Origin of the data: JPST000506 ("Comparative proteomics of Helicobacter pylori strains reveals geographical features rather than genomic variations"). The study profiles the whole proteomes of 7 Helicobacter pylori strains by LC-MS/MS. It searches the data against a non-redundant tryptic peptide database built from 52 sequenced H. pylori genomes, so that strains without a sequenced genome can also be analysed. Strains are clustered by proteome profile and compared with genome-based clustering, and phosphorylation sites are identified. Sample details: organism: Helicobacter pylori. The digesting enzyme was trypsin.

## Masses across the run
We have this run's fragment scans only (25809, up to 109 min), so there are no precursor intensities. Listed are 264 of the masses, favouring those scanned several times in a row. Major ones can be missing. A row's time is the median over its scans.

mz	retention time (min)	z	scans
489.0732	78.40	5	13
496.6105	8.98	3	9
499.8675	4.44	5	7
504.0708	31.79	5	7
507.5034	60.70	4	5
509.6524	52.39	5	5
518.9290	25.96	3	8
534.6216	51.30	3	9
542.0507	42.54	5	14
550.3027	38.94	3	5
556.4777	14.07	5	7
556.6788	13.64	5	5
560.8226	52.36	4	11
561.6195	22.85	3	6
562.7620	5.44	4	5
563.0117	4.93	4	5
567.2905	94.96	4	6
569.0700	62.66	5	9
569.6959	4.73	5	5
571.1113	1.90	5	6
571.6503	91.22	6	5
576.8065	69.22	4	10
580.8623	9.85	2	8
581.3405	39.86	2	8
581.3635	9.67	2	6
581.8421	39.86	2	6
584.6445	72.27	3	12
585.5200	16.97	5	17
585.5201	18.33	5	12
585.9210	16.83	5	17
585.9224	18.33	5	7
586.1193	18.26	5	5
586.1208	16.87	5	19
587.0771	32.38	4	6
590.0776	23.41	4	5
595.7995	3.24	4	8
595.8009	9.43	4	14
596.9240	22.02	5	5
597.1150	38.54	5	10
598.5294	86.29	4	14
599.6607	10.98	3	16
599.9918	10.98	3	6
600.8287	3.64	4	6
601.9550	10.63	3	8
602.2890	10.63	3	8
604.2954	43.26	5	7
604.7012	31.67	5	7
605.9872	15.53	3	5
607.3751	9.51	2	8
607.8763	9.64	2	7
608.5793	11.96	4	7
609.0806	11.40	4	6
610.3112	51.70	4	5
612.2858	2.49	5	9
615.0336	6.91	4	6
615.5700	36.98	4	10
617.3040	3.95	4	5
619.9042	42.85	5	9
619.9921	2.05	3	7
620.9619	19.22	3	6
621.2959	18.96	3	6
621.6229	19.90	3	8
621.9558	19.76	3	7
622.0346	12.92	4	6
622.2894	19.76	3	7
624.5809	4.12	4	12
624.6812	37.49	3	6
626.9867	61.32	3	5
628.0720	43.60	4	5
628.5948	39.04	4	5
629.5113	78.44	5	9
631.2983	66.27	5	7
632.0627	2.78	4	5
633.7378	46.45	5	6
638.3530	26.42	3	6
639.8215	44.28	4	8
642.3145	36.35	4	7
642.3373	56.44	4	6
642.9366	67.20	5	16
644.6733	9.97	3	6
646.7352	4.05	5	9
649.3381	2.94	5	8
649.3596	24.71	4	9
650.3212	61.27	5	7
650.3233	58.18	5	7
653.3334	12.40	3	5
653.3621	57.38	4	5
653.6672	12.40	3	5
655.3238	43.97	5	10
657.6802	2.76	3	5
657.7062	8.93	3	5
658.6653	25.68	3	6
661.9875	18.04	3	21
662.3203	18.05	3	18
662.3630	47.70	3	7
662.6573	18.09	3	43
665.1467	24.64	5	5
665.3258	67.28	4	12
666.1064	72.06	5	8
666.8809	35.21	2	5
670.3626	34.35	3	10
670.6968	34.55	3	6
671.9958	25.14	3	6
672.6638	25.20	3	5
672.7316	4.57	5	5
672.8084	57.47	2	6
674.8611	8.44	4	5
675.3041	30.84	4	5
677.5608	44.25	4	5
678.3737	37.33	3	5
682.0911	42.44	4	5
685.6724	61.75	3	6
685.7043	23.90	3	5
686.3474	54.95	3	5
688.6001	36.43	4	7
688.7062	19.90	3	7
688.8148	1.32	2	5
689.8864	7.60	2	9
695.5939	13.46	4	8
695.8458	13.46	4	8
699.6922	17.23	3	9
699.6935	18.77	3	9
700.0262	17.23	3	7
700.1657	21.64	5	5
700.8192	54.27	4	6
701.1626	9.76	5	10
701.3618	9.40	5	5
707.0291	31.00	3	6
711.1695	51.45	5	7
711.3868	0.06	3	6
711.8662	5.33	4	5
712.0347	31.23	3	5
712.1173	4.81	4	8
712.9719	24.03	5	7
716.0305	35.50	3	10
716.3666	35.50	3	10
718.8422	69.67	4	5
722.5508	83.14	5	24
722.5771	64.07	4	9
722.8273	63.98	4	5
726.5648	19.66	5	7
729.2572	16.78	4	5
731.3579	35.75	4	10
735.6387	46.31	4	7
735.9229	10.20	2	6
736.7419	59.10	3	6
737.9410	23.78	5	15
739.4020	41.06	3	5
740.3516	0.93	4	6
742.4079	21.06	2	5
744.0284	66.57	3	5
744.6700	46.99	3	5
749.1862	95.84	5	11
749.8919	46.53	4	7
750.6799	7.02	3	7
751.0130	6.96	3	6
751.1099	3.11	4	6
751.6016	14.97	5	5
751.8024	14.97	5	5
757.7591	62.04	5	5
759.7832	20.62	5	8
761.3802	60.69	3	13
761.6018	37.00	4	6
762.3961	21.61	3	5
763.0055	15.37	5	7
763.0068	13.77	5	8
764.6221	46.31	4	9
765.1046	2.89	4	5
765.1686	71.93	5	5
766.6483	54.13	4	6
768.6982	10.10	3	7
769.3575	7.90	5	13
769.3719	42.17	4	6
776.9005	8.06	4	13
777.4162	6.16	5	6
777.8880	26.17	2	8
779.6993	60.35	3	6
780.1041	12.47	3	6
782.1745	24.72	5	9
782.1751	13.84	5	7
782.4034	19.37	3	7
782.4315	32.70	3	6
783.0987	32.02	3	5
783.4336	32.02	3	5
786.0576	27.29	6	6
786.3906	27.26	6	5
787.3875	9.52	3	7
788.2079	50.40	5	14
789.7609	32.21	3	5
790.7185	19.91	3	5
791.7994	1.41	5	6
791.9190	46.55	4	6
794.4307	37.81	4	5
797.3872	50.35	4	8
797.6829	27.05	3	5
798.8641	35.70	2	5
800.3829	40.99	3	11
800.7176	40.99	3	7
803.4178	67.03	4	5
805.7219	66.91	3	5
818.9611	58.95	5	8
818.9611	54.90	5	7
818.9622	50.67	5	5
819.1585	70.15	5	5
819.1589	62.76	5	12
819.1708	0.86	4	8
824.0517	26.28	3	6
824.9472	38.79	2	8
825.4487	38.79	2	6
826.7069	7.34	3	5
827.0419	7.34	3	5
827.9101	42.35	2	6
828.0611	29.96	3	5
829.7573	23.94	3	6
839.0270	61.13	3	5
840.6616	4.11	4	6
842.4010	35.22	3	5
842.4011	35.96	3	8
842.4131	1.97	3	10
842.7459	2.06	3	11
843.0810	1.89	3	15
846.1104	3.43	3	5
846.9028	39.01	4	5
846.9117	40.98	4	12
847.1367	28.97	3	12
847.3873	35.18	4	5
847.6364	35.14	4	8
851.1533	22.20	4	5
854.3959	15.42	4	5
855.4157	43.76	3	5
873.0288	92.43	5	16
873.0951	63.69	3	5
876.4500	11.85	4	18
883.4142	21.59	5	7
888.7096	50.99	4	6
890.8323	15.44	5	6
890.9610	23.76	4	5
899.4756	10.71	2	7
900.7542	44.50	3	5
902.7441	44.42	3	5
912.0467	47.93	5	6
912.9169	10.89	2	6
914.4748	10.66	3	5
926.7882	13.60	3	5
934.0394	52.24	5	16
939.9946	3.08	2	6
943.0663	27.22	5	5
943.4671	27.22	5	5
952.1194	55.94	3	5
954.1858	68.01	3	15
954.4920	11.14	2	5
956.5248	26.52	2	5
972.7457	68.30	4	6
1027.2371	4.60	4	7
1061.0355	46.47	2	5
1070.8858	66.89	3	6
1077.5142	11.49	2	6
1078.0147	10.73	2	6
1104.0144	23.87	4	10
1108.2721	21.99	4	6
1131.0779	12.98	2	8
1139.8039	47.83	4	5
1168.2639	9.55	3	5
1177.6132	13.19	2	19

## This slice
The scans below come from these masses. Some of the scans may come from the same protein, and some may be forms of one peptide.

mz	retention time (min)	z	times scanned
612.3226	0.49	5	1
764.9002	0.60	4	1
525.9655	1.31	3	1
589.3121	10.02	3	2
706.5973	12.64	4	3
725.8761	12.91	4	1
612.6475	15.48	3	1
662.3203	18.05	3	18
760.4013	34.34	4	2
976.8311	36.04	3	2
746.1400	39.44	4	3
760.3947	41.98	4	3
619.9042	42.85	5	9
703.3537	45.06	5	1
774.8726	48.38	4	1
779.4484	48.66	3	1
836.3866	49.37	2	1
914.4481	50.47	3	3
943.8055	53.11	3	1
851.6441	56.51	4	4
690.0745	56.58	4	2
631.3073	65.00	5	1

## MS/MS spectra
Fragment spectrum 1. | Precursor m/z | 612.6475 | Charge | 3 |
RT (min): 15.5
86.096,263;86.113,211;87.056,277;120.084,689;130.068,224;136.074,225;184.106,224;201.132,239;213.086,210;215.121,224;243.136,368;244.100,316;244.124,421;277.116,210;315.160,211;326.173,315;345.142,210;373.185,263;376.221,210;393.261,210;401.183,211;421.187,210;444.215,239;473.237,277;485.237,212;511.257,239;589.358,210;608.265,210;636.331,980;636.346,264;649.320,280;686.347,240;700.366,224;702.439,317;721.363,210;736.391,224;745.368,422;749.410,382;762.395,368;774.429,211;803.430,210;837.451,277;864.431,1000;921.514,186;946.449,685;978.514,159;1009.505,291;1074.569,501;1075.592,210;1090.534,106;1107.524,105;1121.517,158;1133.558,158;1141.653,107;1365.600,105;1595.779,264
Peak labels: 376.221 [y4]; 636.331 [y6 +PY]; 749.410 [y7 +L]; 864.431 [y8 +D]; 1074.569 [y10 +PI]; 373.185 [b3 +MQL]; 762.395 [b6 +ELF]; 745.368 [b6-NH3]; 473.237 [int. FPID]; 86.096 [imm(L/I)]; 136.074 [imm(Y)]
Putative peptide: MQLELFPIDLPYASAK
Est. probability: 90%
Protein: Alpha-1,2-fucosyltransferase long form (Q9X436)

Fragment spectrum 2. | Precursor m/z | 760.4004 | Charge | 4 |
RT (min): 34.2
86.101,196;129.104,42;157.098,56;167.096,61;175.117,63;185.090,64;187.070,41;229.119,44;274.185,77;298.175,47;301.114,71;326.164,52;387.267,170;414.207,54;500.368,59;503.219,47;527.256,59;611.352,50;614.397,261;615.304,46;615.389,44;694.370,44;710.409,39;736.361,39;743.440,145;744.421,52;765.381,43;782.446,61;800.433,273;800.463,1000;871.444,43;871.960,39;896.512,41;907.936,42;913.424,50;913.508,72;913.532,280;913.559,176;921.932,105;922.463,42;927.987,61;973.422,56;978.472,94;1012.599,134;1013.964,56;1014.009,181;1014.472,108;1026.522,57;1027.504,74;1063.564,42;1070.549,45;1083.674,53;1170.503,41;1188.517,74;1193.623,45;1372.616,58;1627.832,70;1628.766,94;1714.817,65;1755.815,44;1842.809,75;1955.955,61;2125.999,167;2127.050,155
Peak labels: nothing assigned
Putative peptide: no peptide assigned

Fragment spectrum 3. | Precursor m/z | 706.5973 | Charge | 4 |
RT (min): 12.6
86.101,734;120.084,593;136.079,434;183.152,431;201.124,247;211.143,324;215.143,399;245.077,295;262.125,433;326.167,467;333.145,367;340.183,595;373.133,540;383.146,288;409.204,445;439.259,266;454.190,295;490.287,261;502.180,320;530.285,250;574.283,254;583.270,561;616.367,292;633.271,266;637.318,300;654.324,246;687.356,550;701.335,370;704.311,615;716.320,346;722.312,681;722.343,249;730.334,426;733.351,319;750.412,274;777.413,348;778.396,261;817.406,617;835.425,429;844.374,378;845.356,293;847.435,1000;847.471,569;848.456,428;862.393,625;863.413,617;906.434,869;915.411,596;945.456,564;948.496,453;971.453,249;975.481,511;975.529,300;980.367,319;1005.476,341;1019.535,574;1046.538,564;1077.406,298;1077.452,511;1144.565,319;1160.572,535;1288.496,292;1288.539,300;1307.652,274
Peak labels: 490.287 [y4]; 975.481 [y8]; 1046.538 [y9 +A]; 1160.572 [y10 +N]; 1307.652 [y11 +F]; 654.324 [y11++]; 945.456 [y16++]; 722.343 [b7]; 835.425 [b8 +L]; 704.311 [b7-H2O]; 817.406 [b8-H2O]; 136.079 [imm(Y)]
Putative peptide: TASDIYALVPIDEQFNAIEQDEITK
Est. probability: 90%
Protein: RNA polymerase sigma factor FliA (HK440_02960, A0AAE7ANX7)

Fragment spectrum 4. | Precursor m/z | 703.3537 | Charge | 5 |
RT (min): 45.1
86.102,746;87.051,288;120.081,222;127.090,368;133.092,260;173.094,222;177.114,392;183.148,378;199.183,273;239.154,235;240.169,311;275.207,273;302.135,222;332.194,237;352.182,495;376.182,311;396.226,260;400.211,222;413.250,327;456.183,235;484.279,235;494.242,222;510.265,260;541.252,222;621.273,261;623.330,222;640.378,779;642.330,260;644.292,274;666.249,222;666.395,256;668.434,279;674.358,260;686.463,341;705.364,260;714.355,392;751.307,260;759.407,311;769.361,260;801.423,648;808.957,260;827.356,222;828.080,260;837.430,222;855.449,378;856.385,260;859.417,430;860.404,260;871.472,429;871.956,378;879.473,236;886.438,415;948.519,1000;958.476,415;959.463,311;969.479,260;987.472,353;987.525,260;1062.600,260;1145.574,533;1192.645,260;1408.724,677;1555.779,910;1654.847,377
Peak labels: 275.207 [y2 +KK]; 948.519 [y7]; 1192.645 [y9 +ML]; 1408.724 [y11 +SE]; 1555.779 [y12 +F]; 1654.847 [y13 +V]; 705.364 [y18+++]; 958.476 [y25+++]; 413.250 [b4]; 640.378 [b6 +LN]; 886.438 [b8 +MD]; 987.472 [b9 +T]; 494.242 [b9++]; 239.154 [b2-H2O]; 120.081 [b2-H2O++]; 396.226 [b4-NH3]; 969.479 [b9-H2O]; 302.135 [int. TAE]
Putative peptide: KQGVLNMDTPLTTAETASVFSEMLFFEHLKK
Est. probability: 90%
Protein: M3 family oligoendopeptidase (F7218_01730, A0A7K1NZH6)

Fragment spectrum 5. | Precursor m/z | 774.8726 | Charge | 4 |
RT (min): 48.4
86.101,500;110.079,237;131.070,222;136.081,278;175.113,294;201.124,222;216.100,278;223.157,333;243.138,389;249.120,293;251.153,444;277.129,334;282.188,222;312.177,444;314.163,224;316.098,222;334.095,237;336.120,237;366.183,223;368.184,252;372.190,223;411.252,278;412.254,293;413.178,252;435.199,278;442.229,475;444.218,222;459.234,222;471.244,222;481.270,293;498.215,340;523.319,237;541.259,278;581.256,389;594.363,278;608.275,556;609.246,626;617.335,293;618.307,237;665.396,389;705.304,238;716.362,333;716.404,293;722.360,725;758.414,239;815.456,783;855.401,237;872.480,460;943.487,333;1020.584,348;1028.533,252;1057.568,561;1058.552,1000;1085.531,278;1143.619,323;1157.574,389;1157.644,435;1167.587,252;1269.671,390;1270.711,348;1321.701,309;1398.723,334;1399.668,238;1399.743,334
Peak labels: 312.177 [y2 +HR]; 411.252 [y3 +V]; 872.480 [y7]; 1058.552 [y9 +N[Deamidated]A]; 1270.711 [y11 +IV]; 1399.743 [y12 +E]; 251.153 [b2 +HI]; 366.183 [b3 +D]; 608.275 [b5 +NQ]; 223.157 [a2]
Putative peptide: HIDNQISQESVDSMIEIVN[Deamidated]ANFSLVHR
Est. probability: 75%
Protein: M3 family oligoendopeptidase (F7218_01730, A0A7K1NZH6), if the peptide is right

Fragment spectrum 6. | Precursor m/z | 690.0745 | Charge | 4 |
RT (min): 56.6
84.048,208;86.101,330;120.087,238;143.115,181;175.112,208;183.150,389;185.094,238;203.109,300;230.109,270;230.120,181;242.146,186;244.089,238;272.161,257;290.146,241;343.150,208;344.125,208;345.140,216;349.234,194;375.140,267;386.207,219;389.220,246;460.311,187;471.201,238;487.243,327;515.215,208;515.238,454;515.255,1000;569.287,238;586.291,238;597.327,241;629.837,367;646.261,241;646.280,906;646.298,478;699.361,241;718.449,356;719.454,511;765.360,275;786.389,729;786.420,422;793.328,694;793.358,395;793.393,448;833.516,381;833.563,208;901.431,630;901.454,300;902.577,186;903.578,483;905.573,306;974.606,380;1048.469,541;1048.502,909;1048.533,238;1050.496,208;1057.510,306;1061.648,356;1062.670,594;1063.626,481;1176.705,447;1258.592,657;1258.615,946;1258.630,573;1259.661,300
Peak labels: 1259.661 [y11]; 1057.510 [y18++]; 901.431 [b8]; 1048.502 [b9 +F]
Putative peptide: TLQTEAQEFESAYQNNLKDLDATK
Est. probability: 55%
Protein: a variant or close relative of M3 family oligoendopeptidase (F7218_01730, A0A7K1NZH6), if the peptide is right

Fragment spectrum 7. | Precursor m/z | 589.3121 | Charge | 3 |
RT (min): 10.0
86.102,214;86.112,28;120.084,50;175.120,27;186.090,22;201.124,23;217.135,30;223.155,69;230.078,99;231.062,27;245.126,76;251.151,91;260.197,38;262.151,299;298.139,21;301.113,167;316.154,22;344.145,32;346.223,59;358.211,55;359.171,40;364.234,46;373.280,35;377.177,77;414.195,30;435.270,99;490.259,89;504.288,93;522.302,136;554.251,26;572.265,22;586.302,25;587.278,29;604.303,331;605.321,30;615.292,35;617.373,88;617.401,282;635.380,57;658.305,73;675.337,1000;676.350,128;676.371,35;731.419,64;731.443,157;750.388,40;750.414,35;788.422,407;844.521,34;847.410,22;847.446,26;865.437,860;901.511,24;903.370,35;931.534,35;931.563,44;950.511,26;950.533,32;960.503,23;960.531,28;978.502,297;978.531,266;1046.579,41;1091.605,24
Peak labels: 175.120 [y1 +R]; 262.151 [y2 +S]; 377.177 [y3 +D]; 490.259 [y4 +L]; 604.303 [y5 +N]; 675.337 [y6 +A]; 788.422 [y7 +I]; 901.511 [y8 +L]; 251.151 [b2 +HI]; 364.234 [b3 +L]; 435.270 [b4 +A]; 522.302 [b5 +S]; 635.380 [b6 +I]; 750.414 [b7 +D]; 865.437 [b8 +D]; 978.531 [b9 +L]; 1091.605 [b10 +I]; 245.126 [y2-NH3]; 359.171 [y3-H2O]; 587.278 [y5-NH3]; 658.305 [y6-NH3]; 346.223 [b3-H2O]; 504.288 [b5-H2O]; 617.373 [b6-H2O]; 960.503 [b9-H2O]; 223.155 [a2]; 950.533 [a9]; 201.124 [int. SI]; 231.062 [int. DD]; 344.145 [int. IDD]; 414.195 [int. ANLD]
Putative peptide: HILASIDDLIANLDSR
Est. probability: 99%
Protein: MCE family protein (F7218_03135, A0A7K1P076)

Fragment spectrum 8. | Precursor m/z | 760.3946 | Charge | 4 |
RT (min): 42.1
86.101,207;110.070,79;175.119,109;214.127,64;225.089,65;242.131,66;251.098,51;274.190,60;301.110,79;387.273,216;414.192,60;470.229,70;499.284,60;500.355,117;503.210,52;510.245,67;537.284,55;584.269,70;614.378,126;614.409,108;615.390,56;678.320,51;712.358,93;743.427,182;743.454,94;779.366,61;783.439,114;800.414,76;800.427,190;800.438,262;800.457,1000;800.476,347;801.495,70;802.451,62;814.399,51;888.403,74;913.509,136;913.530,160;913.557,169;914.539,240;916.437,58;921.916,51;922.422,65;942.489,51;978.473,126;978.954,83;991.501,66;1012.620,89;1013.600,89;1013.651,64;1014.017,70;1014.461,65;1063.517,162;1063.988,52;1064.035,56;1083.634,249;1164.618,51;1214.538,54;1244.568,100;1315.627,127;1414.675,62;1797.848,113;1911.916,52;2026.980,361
Peak labels: 175.119 [y1 +R]; 274.190 [y2 +V]; 387.273 [y3 +L]; 500.355 [y4 +I]; 614.409 [y5 +N]; 743.454 [y6 +E]; 800.457 [y7 +G]; 913.557 [y8 +I]; 1012.620 [y9 +V]; 1083.634 [y10 +A]; 470.229 [b4]; 584.269 [b5 +N]; 712.358 [b6 +K]; 814.399 [b13++]; 978.473 [b16++ +SQI]; 2026.980 [b17 +A]; 1014.017 [b17++]; 1063.517 [b18++ +V]; 783.439 [y7-NH3]; 779.366 [int. PFEEYL]; 110.070 [imm(H)]
Putative peptide: [Carbamidomethyl]-SPLDNKPFEEYLHSQIAVIGENILVR
Est. probability: 70%
Protein: Elongation factor Ts (tsf, A0AB37V111), if the peptide is right

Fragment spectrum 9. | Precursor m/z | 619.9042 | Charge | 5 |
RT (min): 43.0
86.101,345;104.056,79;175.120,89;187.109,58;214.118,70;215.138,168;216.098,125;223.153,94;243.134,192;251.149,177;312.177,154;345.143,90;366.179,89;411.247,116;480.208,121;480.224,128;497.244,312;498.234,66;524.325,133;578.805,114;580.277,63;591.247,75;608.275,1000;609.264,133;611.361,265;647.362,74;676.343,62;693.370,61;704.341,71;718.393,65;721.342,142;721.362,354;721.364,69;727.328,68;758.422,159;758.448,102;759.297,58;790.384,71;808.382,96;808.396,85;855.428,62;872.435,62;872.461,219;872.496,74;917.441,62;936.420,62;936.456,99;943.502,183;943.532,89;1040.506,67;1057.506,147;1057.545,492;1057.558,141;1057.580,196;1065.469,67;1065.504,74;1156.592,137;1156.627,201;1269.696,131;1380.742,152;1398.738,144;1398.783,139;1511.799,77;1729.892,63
Peak labels: 175.120 [y1 +R]; 312.177 [y2 +H]; 411.247 [y3 +V]; 524.325 [y4 +L]; 611.361 [y5 +S]; 758.422 [y6 +F]; 872.461 [y7 +N]; 943.502 [y8 +A]; 1057.558 [y9 +N]; 1156.627 [y10 +V]; 578.805 [y10++]; 1269.696 [y11 +I]; 1398.738 [y12 +E]; 1729.892 [y15 +SMI]; 251.149 [b2 +HI]; 366.179 [b3 +D]; 480.224 [b4 +N]; 608.275 [b5 +Q]; 721.362 [b6 +I]; 808.396 [b7 +S]; 936.456 [b8 +Q]; 1065.504 [b9 +E]; 727.328 [b13++]; 1380.742 [y12-H2O]; 591.247 [b5-NH3]; 704.341 [b6-NH3]; 790.384 [b7-H2O]; 223.153 [a2]; 693.370 [a6]; 187.109 [int. SV]; 214.118 [int. VN]; 215.138 [int. IE-CO]; 216.098 [int. SQ]; 243.134 [int. IE]
Putative peptide: HIDNQISQESVDSMIEIVNANFSLVHR
Est. probability: 99%
Protein: M3 family oligoendopeptidase (F7218_01730, A0A7K1NZH6)

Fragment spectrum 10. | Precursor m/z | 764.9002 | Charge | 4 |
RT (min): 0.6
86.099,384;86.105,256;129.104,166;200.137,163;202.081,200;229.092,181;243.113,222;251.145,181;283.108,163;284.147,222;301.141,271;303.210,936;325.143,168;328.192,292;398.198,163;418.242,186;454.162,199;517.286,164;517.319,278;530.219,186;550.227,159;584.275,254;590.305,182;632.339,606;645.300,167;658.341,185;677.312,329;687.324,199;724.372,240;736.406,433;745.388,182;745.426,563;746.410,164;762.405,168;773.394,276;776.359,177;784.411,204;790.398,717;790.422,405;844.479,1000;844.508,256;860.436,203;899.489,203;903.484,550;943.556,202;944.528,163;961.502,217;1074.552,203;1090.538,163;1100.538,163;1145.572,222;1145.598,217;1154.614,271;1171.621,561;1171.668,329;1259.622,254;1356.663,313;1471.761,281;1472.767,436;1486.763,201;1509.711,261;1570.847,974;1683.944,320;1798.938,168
Peak labels: 303.210 [y2 +KR]; 418.242 [y3 +D]; 517.319 [y4 +V]; 632.339 [y5 +D]; 745.426 [y6 +L]; 844.479 [y7 +V]; 943.556 [y8 +V]; 1171.621 [y10 +NN]; 1471.761 [y13 +SNV]; 736.406 [y13++]; 1570.847 [y14 +V]; 1683.944 [y15 +L]; 899.489 [y16++ +N]; 200.137 [b2 +KA]; 328.192 [b3 +Q]; 677.312 [b6 +FDS]; 790.398 [b7 +L]; 903.484 [b8 +I]; 1074.552 [b10 +GN]; 1145.598 [b11 +A]; 1259.622 [b12 +N]; 1486.763 [b14 +NL]; 961.502 [b27+++]; 1154.614 [y10-NH3]; 773.394 [b7-NH3]; 1356.663 [b13-NH3]; 784.411 [b15-H2O++]; 762.405 [a7]; 202.081 [int. SN]; 229.092 [int. NN]; 86.099 [imm(L/I)]; 1472.767 [y13 13C]
Putative peptide: KAQFDSLIGNANNLVSNVNNVVLDVDKR
Est. probability: 99%
Protein: MCE family protein (F7218_03135, A0A7K1P076)

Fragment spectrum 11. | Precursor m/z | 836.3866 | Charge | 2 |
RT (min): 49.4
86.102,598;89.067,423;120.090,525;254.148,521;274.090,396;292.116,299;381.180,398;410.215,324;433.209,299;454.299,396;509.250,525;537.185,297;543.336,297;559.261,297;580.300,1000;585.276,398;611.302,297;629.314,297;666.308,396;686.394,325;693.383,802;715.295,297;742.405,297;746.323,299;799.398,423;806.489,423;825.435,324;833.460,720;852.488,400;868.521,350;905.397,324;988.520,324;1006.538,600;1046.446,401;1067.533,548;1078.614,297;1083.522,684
Peak labels: nothing assigned
Putative peptide: none found

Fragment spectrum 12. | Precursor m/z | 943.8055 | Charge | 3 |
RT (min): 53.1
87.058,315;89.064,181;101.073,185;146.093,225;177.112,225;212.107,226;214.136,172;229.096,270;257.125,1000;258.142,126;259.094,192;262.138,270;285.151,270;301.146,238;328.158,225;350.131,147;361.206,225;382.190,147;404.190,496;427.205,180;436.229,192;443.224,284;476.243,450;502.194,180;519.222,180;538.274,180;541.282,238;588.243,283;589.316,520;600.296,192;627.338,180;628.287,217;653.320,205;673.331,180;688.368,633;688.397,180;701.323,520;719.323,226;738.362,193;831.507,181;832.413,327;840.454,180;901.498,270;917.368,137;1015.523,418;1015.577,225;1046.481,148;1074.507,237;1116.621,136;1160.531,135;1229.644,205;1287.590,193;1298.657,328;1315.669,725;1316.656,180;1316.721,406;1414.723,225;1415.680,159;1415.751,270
Peak labels: 262.138 [y2 +DK]; 361.206 [y3 +V]; 476.243 [y4 +D]; 589.316 [y5 +L]; 688.397 [y6 +V]; 901.498 [y8 +NV]; 1015.523 [y9 +N]; 1315.669 [y12 +SNV]; 1414.723 [y13 +V]; 257.125 [b2 +[Carbamidomethyl]-AQ]; 404.190 [b3 +F]; 519.222 [b4 +D]; 719.323 [b6 +SL]; 832.413 [b7 +I]; 1074.507 [b10 +GNA]; 1415.680 [b13 +NNL]; 1298.657 [y12-NH3]; 502.194 [b4-NH3]; 588.243 [b5-H2O]; 701.323 [b6-H2O]; 101.073 [a1]; 328.158 [int. NVN]; 350.131 [int. FDS]
Putative peptide: [Carbamidomethyl]-AQFDSLIGNANNLVSNVNNVVLDVDK
Est. probability: 75%
Protein: MCE family protein (F7218_03135, A0A7K1P076), if the peptide is right

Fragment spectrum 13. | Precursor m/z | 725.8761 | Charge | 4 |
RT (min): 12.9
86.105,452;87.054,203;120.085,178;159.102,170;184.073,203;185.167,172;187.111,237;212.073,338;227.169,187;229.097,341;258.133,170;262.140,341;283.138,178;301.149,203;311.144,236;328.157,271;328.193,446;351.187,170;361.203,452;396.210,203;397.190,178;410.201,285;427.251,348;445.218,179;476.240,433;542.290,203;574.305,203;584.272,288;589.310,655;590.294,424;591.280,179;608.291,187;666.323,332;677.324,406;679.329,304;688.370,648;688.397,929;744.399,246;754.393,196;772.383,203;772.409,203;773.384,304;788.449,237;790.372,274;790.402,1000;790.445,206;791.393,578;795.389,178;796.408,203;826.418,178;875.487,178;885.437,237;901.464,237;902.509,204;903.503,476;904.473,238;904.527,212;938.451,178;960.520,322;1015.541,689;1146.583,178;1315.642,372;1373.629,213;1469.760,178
Compared with scan 10, the neutral mass is about 156.10 Da lighter. Shared peaks include scan 10's b3, b6, b7 and b8. Shifted by that mass: scan 10's y3 to 262.140 (y2 here), y5 to 476.240 (y4 here), y7 to 688.397 (y6 here), y10 to 1015.541 (y9 here).
Peak labels: 262.140 [y2 +DK]; 361.203 [y3 +V]; 476.240 [y4 +D]; 589.310 [y5 +L]; 688.397 [y6 +V]; 1015.541 [y9 +NNV]; 328.193 [b3 +KAQ]; 590.294 [b5 +FD]; 677.324 [b6 +S]; 790.402 [b7 +L]; 903.503 [b8 +I]; 960.520 [b9 +G]; 772.409 [b7-H2O]; 773.384 [b7-NH3]; 1469.760 [b14-NH3]; 885.437 [b17-NH3++]; 283.138 [int. VSN-H2O]; 301.149 [int. VSN]; 87.054 [imm(N)]
Putative peptide: KAQFDSLIGNANNLVSNVNNVVLDVDK
Est. probability: 90%
Protein: MCE family protein (F7218_03135, A0A7K1P076)

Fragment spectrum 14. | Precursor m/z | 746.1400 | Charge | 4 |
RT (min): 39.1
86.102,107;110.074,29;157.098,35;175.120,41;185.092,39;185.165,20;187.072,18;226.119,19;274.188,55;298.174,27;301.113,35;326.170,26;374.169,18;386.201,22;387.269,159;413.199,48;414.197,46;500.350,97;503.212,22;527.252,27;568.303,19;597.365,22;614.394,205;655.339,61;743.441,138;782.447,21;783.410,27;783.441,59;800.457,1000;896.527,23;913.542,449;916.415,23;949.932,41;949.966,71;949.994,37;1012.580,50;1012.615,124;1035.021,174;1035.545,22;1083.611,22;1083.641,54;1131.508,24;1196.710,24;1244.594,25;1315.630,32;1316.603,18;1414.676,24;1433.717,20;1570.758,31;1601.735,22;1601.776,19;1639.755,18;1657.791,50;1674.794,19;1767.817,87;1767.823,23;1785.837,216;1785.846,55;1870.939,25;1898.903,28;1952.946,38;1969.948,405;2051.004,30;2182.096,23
Peak labels: 175.120 [y1 +R]; 274.188 [y2 +V]; 387.269 [y3 +L]; 500.350 [y4 +I]; 614.394 [y5 +N]; 743.441 [y6 +E]; 800.457 [y7 +G]; 913.542 [y8 +I]; 1012.615 [y9 +V]; 1083.641 [y10 +A]; 185.092 [b2 +SP]; 298.174 [b3 +L]; 413.199 [b4 +D]; 527.252 [b5 +N]; 655.339 [b6 +K]; 1433.717 [b12]; 1570.758 [b13 +H]; 1657.791 [b14 +S]; 1785.846 [b15 +Q]; 1898.903 [b16 +I]; 949.966 [b16++]; 1969.948 [b17 +A]; 1035.021 [b18++ +V]; 2182.096 [b19 +I]; 597.365 [y5-NH3]; 782.447 [y7-H2O]; 783.441 [y7-NH3]; 896.527 [y8-NH3]; 1639.755 [b14-H2O]; 1767.823 [b15-H2O]; 1952.946 [b17-NH3]; 2051.004 [b18-H2O]; 157.098 [a2]; 1870.939 [a16]; 187.072 [int. GE]; 301.113 [int. GEN]; 326.170 [int. PLD]; 374.169 [int. PFE]; 414.197 [int. IGEN]; 503.212 [int. PFEE]
Putative peptide: SPLDNKPFEEYLHSQIAVIGENILVR
Est. probability: 99%
Protein: Elongation factor Ts (tsf, A0AB37V111)

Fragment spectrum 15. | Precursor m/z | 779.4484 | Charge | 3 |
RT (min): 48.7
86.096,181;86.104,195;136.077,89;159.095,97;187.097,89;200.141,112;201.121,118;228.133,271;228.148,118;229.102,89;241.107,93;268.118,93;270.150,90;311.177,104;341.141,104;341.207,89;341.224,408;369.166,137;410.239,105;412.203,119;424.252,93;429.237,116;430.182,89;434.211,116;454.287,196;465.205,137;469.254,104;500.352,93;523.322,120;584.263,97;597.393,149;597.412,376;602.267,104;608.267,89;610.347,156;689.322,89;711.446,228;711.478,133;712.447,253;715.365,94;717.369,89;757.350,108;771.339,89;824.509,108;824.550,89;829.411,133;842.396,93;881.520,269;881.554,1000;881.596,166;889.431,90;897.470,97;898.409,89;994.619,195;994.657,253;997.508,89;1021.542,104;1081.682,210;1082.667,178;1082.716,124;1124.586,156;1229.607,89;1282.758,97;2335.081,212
Peak labels: 500.352 [y4]; 597.412 [y5 +P]; 711.446 [y6 +N]; 824.550 [y7 +I]; 881.554 [y8 +G]; 994.657 [y9 +L]; 1081.682 [y10 +S]; 228.133 [b2 +IN]; 341.224 [b3 +L]; 523.322 [b5-H2O]; 1124.586 [b11-H2O]; 200.141 [a2]; 86.096 [imm(L/I)]
Putative peptide: INLLSLSDAQSLSLGINPVLLR
Est. probability: 90%
Protein: Probable iron chelatin transport system permease protein HP_0889 (HP_0889, O05731) (or a close relative)

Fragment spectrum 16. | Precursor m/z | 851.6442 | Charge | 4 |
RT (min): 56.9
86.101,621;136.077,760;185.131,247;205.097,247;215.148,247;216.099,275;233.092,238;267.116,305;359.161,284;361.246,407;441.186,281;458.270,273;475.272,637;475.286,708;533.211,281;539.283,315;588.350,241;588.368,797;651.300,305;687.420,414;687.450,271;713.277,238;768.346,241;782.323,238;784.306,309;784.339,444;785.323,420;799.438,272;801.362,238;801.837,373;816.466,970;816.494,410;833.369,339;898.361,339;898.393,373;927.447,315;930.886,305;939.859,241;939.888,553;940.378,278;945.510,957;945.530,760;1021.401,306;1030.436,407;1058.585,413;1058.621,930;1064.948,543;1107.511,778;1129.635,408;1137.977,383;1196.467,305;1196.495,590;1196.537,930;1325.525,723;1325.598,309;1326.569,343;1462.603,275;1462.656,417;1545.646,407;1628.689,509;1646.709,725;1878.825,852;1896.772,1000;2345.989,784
Peak labels: 361.246 [y3 +TLK]; 475.286 [y4 +N]; 588.368 [y5 +L]; 687.450 [y6 +V]; 816.494 [y7 +E]; 945.530 [y8 +E]; 1058.621 [y9 +L]; 1129.635 [y10 +A]; 713.277 [b5]; 784.339 [b6 +A]; 441.186 [b7++ +P]; 1196.537 [b10 +LSD]; 1462.603 [b12 +EH]; 898.393 [b15++ +TTM]; 1896.772 [b16 +T]; 1030.436 [b17++ +Y]; 1137.977 [b19++ +SQ]; 2345.989 [b20 +A]; 458.270 [y4-NH3]; 1545.646 [b13-H2O]; 1646.709 [b14-H2O]; 1878.825 [b16-H2O]; 939.888 [b16-H2O++]; 940.378 [b16-NH3++]; 1064.948 [b18-H2O++]; 216.099 [int. SQ]; 136.077 [imm(Y)]
Putative peptide: DYDRYAPLSDEHTTMTYSQALEEVLNTLK
Est. probability: 99%
Protein: M3 family oligoendopeptidase (F7218_01730, A0A7K1NZH6)

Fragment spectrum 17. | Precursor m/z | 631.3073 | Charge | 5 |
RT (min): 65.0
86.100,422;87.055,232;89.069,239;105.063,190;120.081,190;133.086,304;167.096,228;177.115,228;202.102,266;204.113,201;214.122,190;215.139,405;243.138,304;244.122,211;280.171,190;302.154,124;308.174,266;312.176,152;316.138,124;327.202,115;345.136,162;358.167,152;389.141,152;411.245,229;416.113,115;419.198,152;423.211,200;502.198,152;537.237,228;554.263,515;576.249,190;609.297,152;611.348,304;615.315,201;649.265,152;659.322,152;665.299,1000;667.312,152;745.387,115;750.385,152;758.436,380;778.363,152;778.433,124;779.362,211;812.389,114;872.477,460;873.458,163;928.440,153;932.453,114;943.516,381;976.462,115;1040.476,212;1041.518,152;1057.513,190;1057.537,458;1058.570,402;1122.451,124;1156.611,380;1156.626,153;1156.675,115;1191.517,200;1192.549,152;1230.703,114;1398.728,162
Peak labels: 312.176 [y2 +HR]; 411.245 [y3 +V]; 758.436 [y6 +FSL]; 872.477 [y7 +N]; 943.516 [y8 +A]; 1057.537 [y9 +N]; 1156.626 [y10 +V]; 1398.728 [y12 +EI]; 308.174 [b2 +[Carbamidomethyl]-HI]; 537.237 [b4 +DN]; 665.299 [b5 +Q]; 976.462 [b8-NH3]; 1191.517 [b10-H2O]; 167.096 [a1]; 327.202 [int. IVN]; 87.055 [imm(N)]; 120.081 [imm(F)]
Putative peptide: [Carbamidomethyl]-HIDNQISQESVDSMIEIVNANFSLVHR
Est. probability: 25%
Competing matches: H[Carbamidomethyl]IDNQISQESVDSMIEIVNANFSLVHR, probability 15%
Protein: M3 family oligoendopeptidase (F7218_01730, A0A7K1NZH6), if the peptide is right

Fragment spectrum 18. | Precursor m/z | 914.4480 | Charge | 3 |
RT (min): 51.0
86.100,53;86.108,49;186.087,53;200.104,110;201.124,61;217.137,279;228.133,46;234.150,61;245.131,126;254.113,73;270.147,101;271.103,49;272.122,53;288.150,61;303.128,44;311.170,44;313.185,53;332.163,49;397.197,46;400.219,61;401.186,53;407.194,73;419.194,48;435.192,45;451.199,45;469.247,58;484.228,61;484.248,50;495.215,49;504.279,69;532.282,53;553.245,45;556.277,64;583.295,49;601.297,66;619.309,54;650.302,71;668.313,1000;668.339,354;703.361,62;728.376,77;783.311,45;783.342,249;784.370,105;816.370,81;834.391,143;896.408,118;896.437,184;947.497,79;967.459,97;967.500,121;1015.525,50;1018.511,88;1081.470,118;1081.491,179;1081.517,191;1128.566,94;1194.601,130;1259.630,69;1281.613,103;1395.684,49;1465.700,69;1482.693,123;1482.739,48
Peak labels: 484.248 [y4]; 668.313 [y6 +PS]; 783.342 [y7 +D]; 896.437 [y8 +L]; 967.459 [y9 +A]; 1081.517 [y10 +N]; 1194.601 [y11 +L]; 1281.613 [y12 +S]; 1395.684 [y13 +N]; 1482.693 [y14 +S]; 245.131 [b2 +ML]; 332.163 [b3 +S]; 419.194 [b4 +S]; 532.282 [b5 +L]; 619.309 [b6 +S]; 834.391 [b8 +SQ]; 947.497 [b9 +I]; 1018.511 [b10 +A]; 650.302 [y6-H2O]; 1465.700 [y14-NH3]; 401.186 [b4-H2O]; 601.297 [b6-H2O]; 1128.566 [b11-H2O]; 217.137 [a2]; 504.279 [a5]; 186.087 [int. NA]; 200.104 [int. AQ]; 201.124 [int. LS]; 228.133 [int. LN]; 254.113 [int. PSS-H2O]; 272.122 [int. PSS]; 303.128 [int. SSQ]; 313.185 [int. QIA]; 400.219 [int. SQIA]
Putative peptide: MLSSLSSQIAQISNSLNALDPSSYSK
Est. probability: 99%
Protein: Outer membrane protein (BB413_03880, A0A2A6XDN1)

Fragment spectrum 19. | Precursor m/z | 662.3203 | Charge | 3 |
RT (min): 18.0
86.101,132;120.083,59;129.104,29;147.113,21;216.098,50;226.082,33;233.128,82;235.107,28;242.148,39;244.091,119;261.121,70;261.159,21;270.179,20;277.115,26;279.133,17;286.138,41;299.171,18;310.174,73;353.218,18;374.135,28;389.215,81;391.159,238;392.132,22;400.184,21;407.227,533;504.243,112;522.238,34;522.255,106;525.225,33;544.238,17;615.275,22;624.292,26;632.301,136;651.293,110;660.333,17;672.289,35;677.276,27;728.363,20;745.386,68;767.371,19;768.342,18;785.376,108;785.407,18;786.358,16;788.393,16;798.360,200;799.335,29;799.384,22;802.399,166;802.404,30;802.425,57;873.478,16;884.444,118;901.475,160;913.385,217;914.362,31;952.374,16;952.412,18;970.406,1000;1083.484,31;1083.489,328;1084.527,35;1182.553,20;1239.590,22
Peak labels: 147.113 [y1 +K]; 310.174 [y2 +Y]; 407.227 [y3 +P]; 522.255 [y4 +D]; 651.293 [y5 +E]; 798.360 [y6 +F]; 913.385 [y7 +D]; 970.406 [y8 +G]; 1083.489 [y9 +L]; 1182.553 [y10 +V]; 1239.590 [y11 +G]; 244.091 [b2 +NE]; 391.159 [b3 +F]; 504.243 [b4 +L]; 632.301 [b5 +Q]; 745.386 [b6 +L]; 802.404 [b7 +G]; 901.475 [b8 +V]; 389.215 [y3-H2O]; 952.412 [y8-H2O]; 788.393 [y14-H2O++]; 226.082 [b2-H2O]; 374.135 [b3-NH3]; 615.275 [b5-NH3]; 728.363 [b6-NH3]; 785.376 [b7-NH3]; 884.444 [b8-NH3]; 216.098 [a2]; 873.478 [a8]; 233.128 [int. PY-CO]; 242.148 [int. LQ]; 261.121 [int. PY]; 261.159 [int. FL]; 270.179 [int. LGV]; 277.115 [int. EF]; 286.138 [int. LGD]; 299.171 [int. QLG]; 120.083 [imm(F)]
Putative peptide: NEFLQLGVLGDFEDPYK selected as M+1
Est. probability: 90%
Protein: Isoleucine--tRNA ligase (ileS, P56456)

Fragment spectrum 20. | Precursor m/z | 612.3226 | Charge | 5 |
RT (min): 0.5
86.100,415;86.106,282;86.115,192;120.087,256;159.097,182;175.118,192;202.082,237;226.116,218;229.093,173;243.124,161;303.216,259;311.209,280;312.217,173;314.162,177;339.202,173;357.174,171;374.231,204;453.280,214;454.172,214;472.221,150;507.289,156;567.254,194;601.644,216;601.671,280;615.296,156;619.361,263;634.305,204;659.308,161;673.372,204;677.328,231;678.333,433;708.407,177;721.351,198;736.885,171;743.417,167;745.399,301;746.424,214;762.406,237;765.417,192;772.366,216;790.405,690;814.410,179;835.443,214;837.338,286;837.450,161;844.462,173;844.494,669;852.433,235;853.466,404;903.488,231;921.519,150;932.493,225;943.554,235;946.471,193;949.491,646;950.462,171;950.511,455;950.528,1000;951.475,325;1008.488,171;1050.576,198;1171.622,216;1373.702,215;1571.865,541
Peak labels: 175.118 [y1 +R]; 303.216 [y2 +K]; 844.494 [y7]; 943.554 [y8 +V]; 1171.622 [y10 +NN]; 677.328 [b6]; 790.405 [b7 +L]; 903.488 [b8 +I]; 1373.702 [b13]; 659.308 [b6-H2O]; 678.333 [b13-H2O++]
Putative peptide: KAQFDSLIGNANNLVSNVNNVVLDVDKR selected as M+1
Est. probability: 65%
Competing matches: KAQFDSLIGNANNLVSN[Deamidated]VNNVVLDVDKR, probability 15%
Protein: MCE family protein (F7218_03135, A0A7K1P076), if the peptide is right

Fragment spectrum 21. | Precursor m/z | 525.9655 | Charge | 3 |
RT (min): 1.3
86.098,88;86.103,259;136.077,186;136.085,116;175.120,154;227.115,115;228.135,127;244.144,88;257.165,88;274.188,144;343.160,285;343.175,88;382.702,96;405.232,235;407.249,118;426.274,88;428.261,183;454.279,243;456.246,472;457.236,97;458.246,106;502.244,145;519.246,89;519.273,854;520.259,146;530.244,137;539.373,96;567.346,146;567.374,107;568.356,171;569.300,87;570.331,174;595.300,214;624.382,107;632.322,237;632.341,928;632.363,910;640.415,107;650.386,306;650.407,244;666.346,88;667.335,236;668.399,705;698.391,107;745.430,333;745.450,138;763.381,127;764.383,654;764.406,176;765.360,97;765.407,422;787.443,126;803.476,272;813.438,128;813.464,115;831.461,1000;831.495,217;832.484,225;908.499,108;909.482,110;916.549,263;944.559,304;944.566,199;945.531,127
Peak labels: 175.120 [y1 +R]; 274.188 [y2 +V]; 405.232 [y3 +M]; 519.273 [y4 +N]; 632.363 [y5 +L]; 745.430 [y6 +I]; 908.499 [y7 +Y]; 244.144 [b2 +SR]; 454.279 [b4 +PL]; 668.399 [b6 +LT]; 831.461 [b7 +Y]; 944.559 [b8 +I]; 257.165 [y2-NH3]; 502.244 [y4-NH3]; 227.115 [b2-NH3]; 650.407 [b6-H2O]; 813.464 [b7-H2O]; 640.415 [a6]; 803.476 [a7]; 228.135 [int. LN]; 458.246 [int. LNMV]; 86.098 [imm(L/I)]; 136.077 [imm(Y)]
Putative peptide: SRPLLTYILNMVR
Est. probability: 99%
Protein: M3 family oligoendopeptidase (F7218_01730, A0A7K1NZH6)

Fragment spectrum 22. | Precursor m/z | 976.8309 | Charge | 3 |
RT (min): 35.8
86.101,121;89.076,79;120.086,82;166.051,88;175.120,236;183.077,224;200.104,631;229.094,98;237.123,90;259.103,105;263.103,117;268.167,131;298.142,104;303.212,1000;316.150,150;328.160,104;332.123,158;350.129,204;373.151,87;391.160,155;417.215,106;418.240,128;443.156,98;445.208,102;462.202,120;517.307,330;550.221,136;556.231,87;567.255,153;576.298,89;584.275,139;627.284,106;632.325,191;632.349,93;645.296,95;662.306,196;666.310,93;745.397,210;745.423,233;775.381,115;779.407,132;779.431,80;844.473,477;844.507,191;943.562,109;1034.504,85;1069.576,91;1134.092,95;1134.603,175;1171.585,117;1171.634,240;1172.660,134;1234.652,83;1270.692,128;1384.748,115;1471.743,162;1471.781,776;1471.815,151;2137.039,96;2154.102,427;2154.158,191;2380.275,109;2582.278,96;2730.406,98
Against scan 10, this peptide measures about 128.10 Da lighter. The peaks in common include that scan's y3, y4, y5, y6, y7, y8, y10 and y13. Shifted by that mass: scan 10's b7 to 662.306 (b6 here), b8 to 775.381 (b7 here).
Peak labels: 175.120 [y1 +R]; 303.212 [y2 +K]; 418.240 [y3 +D]; 517.307 [y4 +V]; 632.325 [y5 +D]; 745.423 [y6 +L]; 844.473 [y7 +V]; 943.562 [y8 +V]; 1171.634 [y10 +NN]; 1270.692 [y11 +V]; 1384.748 [y12 +N]; 1471.781 [y13 +S]; 2154.102 [y20]; 1134.092 [y21++ +I]; 2380.275 [y22 +L]; 200.104 [b2 +AQ]; 462.202 [b4 +FD]; 662.306 [b6 +SL]; 775.381 [b7 +I]; 183.077 [b2-NH3]; 645.296 [b6-NH3]; 263.103 [int. FD]; 316.150 [int. DSL]; 328.160 [int. NVN]; 391.160 [int. QFD]; 1134.603 [y21++ 13C]
Putative peptide: AQFDSLIGNANNLVSNVNNVVLDVDKR
Est. probability: 99%
Protein: MCE family protein (F7218_03135, A0A7K1P076)

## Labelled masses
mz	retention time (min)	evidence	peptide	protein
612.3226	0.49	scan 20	KAQFDSLIGNANNLVSNVNNVVLDVDKR selected as M+1 (uncertain)	MCE family protein (A0A7K1P076), if the peptide is right
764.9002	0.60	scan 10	KAQFDSLIGNANNLVSNVNNVVLDVDKR	MCE family protein (A0A7K1P076)
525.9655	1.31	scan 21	SRPLLTYILNMVR	M3 family oligoendopeptidase (A0A7K1NZH6)
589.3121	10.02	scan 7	HILASIDDLIANLDSR	MCE family protein (A0A7K1P076)
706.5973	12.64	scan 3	TASDIYALVPIDEQFNAIEQDEITK	RNA polymerase sigma factor FliA (A0AAE7ANX7)
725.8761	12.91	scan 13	KAQFDSLIGNANNLVSNVNNVVLDVDK	MCE family protein (A0A7K1P076)
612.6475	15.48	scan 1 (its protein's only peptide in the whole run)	MQLELFPIDLPYASAK	Alpha-1,2-fucosyltransferase long form (Q9X436) (rests on one peptide)
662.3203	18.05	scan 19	NEFLQLGVLGDFEDPYK selected as M+1	ileS
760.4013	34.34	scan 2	unassigned	-
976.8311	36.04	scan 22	AQFDSLIGNANNLVSNVNNVVLDVDKR	MCE family protein (A0A7K1P076)
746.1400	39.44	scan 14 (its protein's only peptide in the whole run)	SPLDNKPFEEYLHSQIAVIGENILVR	tsf (rests on one peptide)
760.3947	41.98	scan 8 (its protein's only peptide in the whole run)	[Carbamidomethyl]-SPLDNKPFEEYLHSQIAVIGENILVR (uncertain)	tsf, if the peptide is right (rests on one peptide)
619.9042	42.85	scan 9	HIDNQISQESVDSMIEIVNANFSLVHR	M3 family oligoendopeptidase (A0A7K1NZH6)
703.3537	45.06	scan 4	KQGVLNMDTPLTTAETASVFSEMLFFEHLKK	M3 family oligoendopeptidase (A0A7K1NZH6)
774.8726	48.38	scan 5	HIDNQISQESVDSMIEIVN[Deamidated]ANFSLVHR (uncertain)	M3 family oligoendopeptidase (A0A7K1NZH6), if the peptide is right
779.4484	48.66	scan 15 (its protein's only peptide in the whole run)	INLLSLSDAQSLSLGINPVLLR	HP_0889 (or a close relative) (rests on one peptide)
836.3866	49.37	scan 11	unassigned	-
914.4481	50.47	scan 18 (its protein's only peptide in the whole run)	MLSSLSSQIAQISNSLNALDPSSYSK	Outer membrane protein (A0A2A6XDN1) (rests on one peptide)
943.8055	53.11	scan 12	[Carbamidomethyl]-AQFDSLIGNANNLVSNVNNVVLDVDK (uncertain)	MCE family protein (A0A7K1P076), if the peptide is right
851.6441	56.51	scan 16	DYDRYAPLSDEHTTMTYSQALEEVLNTLK	M3 family oligoendopeptidase (A0A7K1NZH6)
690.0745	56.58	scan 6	TLQTEAQEFESAYQNNLKDLDATK (uncertain)	a variant or close relative of M3 family oligoendopeptidase (A0A7K1NZH6), if the peptide is right
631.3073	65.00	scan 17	[Carbamidomethyl]-HIDNQISQESVDSMIEIVNANFSLVHR (only a guess)	M3 family oligoendopeptidase (A0A7K1NZH6), if the peptide is right

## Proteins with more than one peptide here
- Scans 4, 9, 16 and 21: 4 peptides of M3 family oligoendopeptidase (F7218_01730, A0A7K1NZH6). These scans cover residues 207-219, 239-265, 280-308 and 381-411 of its 578 residues. Scans 5, 6 and 17 may belong here too.
- Scans 7, 10, 13 and 22: 4 peptides of MCE family protein (F7218_03135, A0A7K1P076). These scans cover residues 175-218 of its 271 residues. Scans 12 and 20 may belong here too.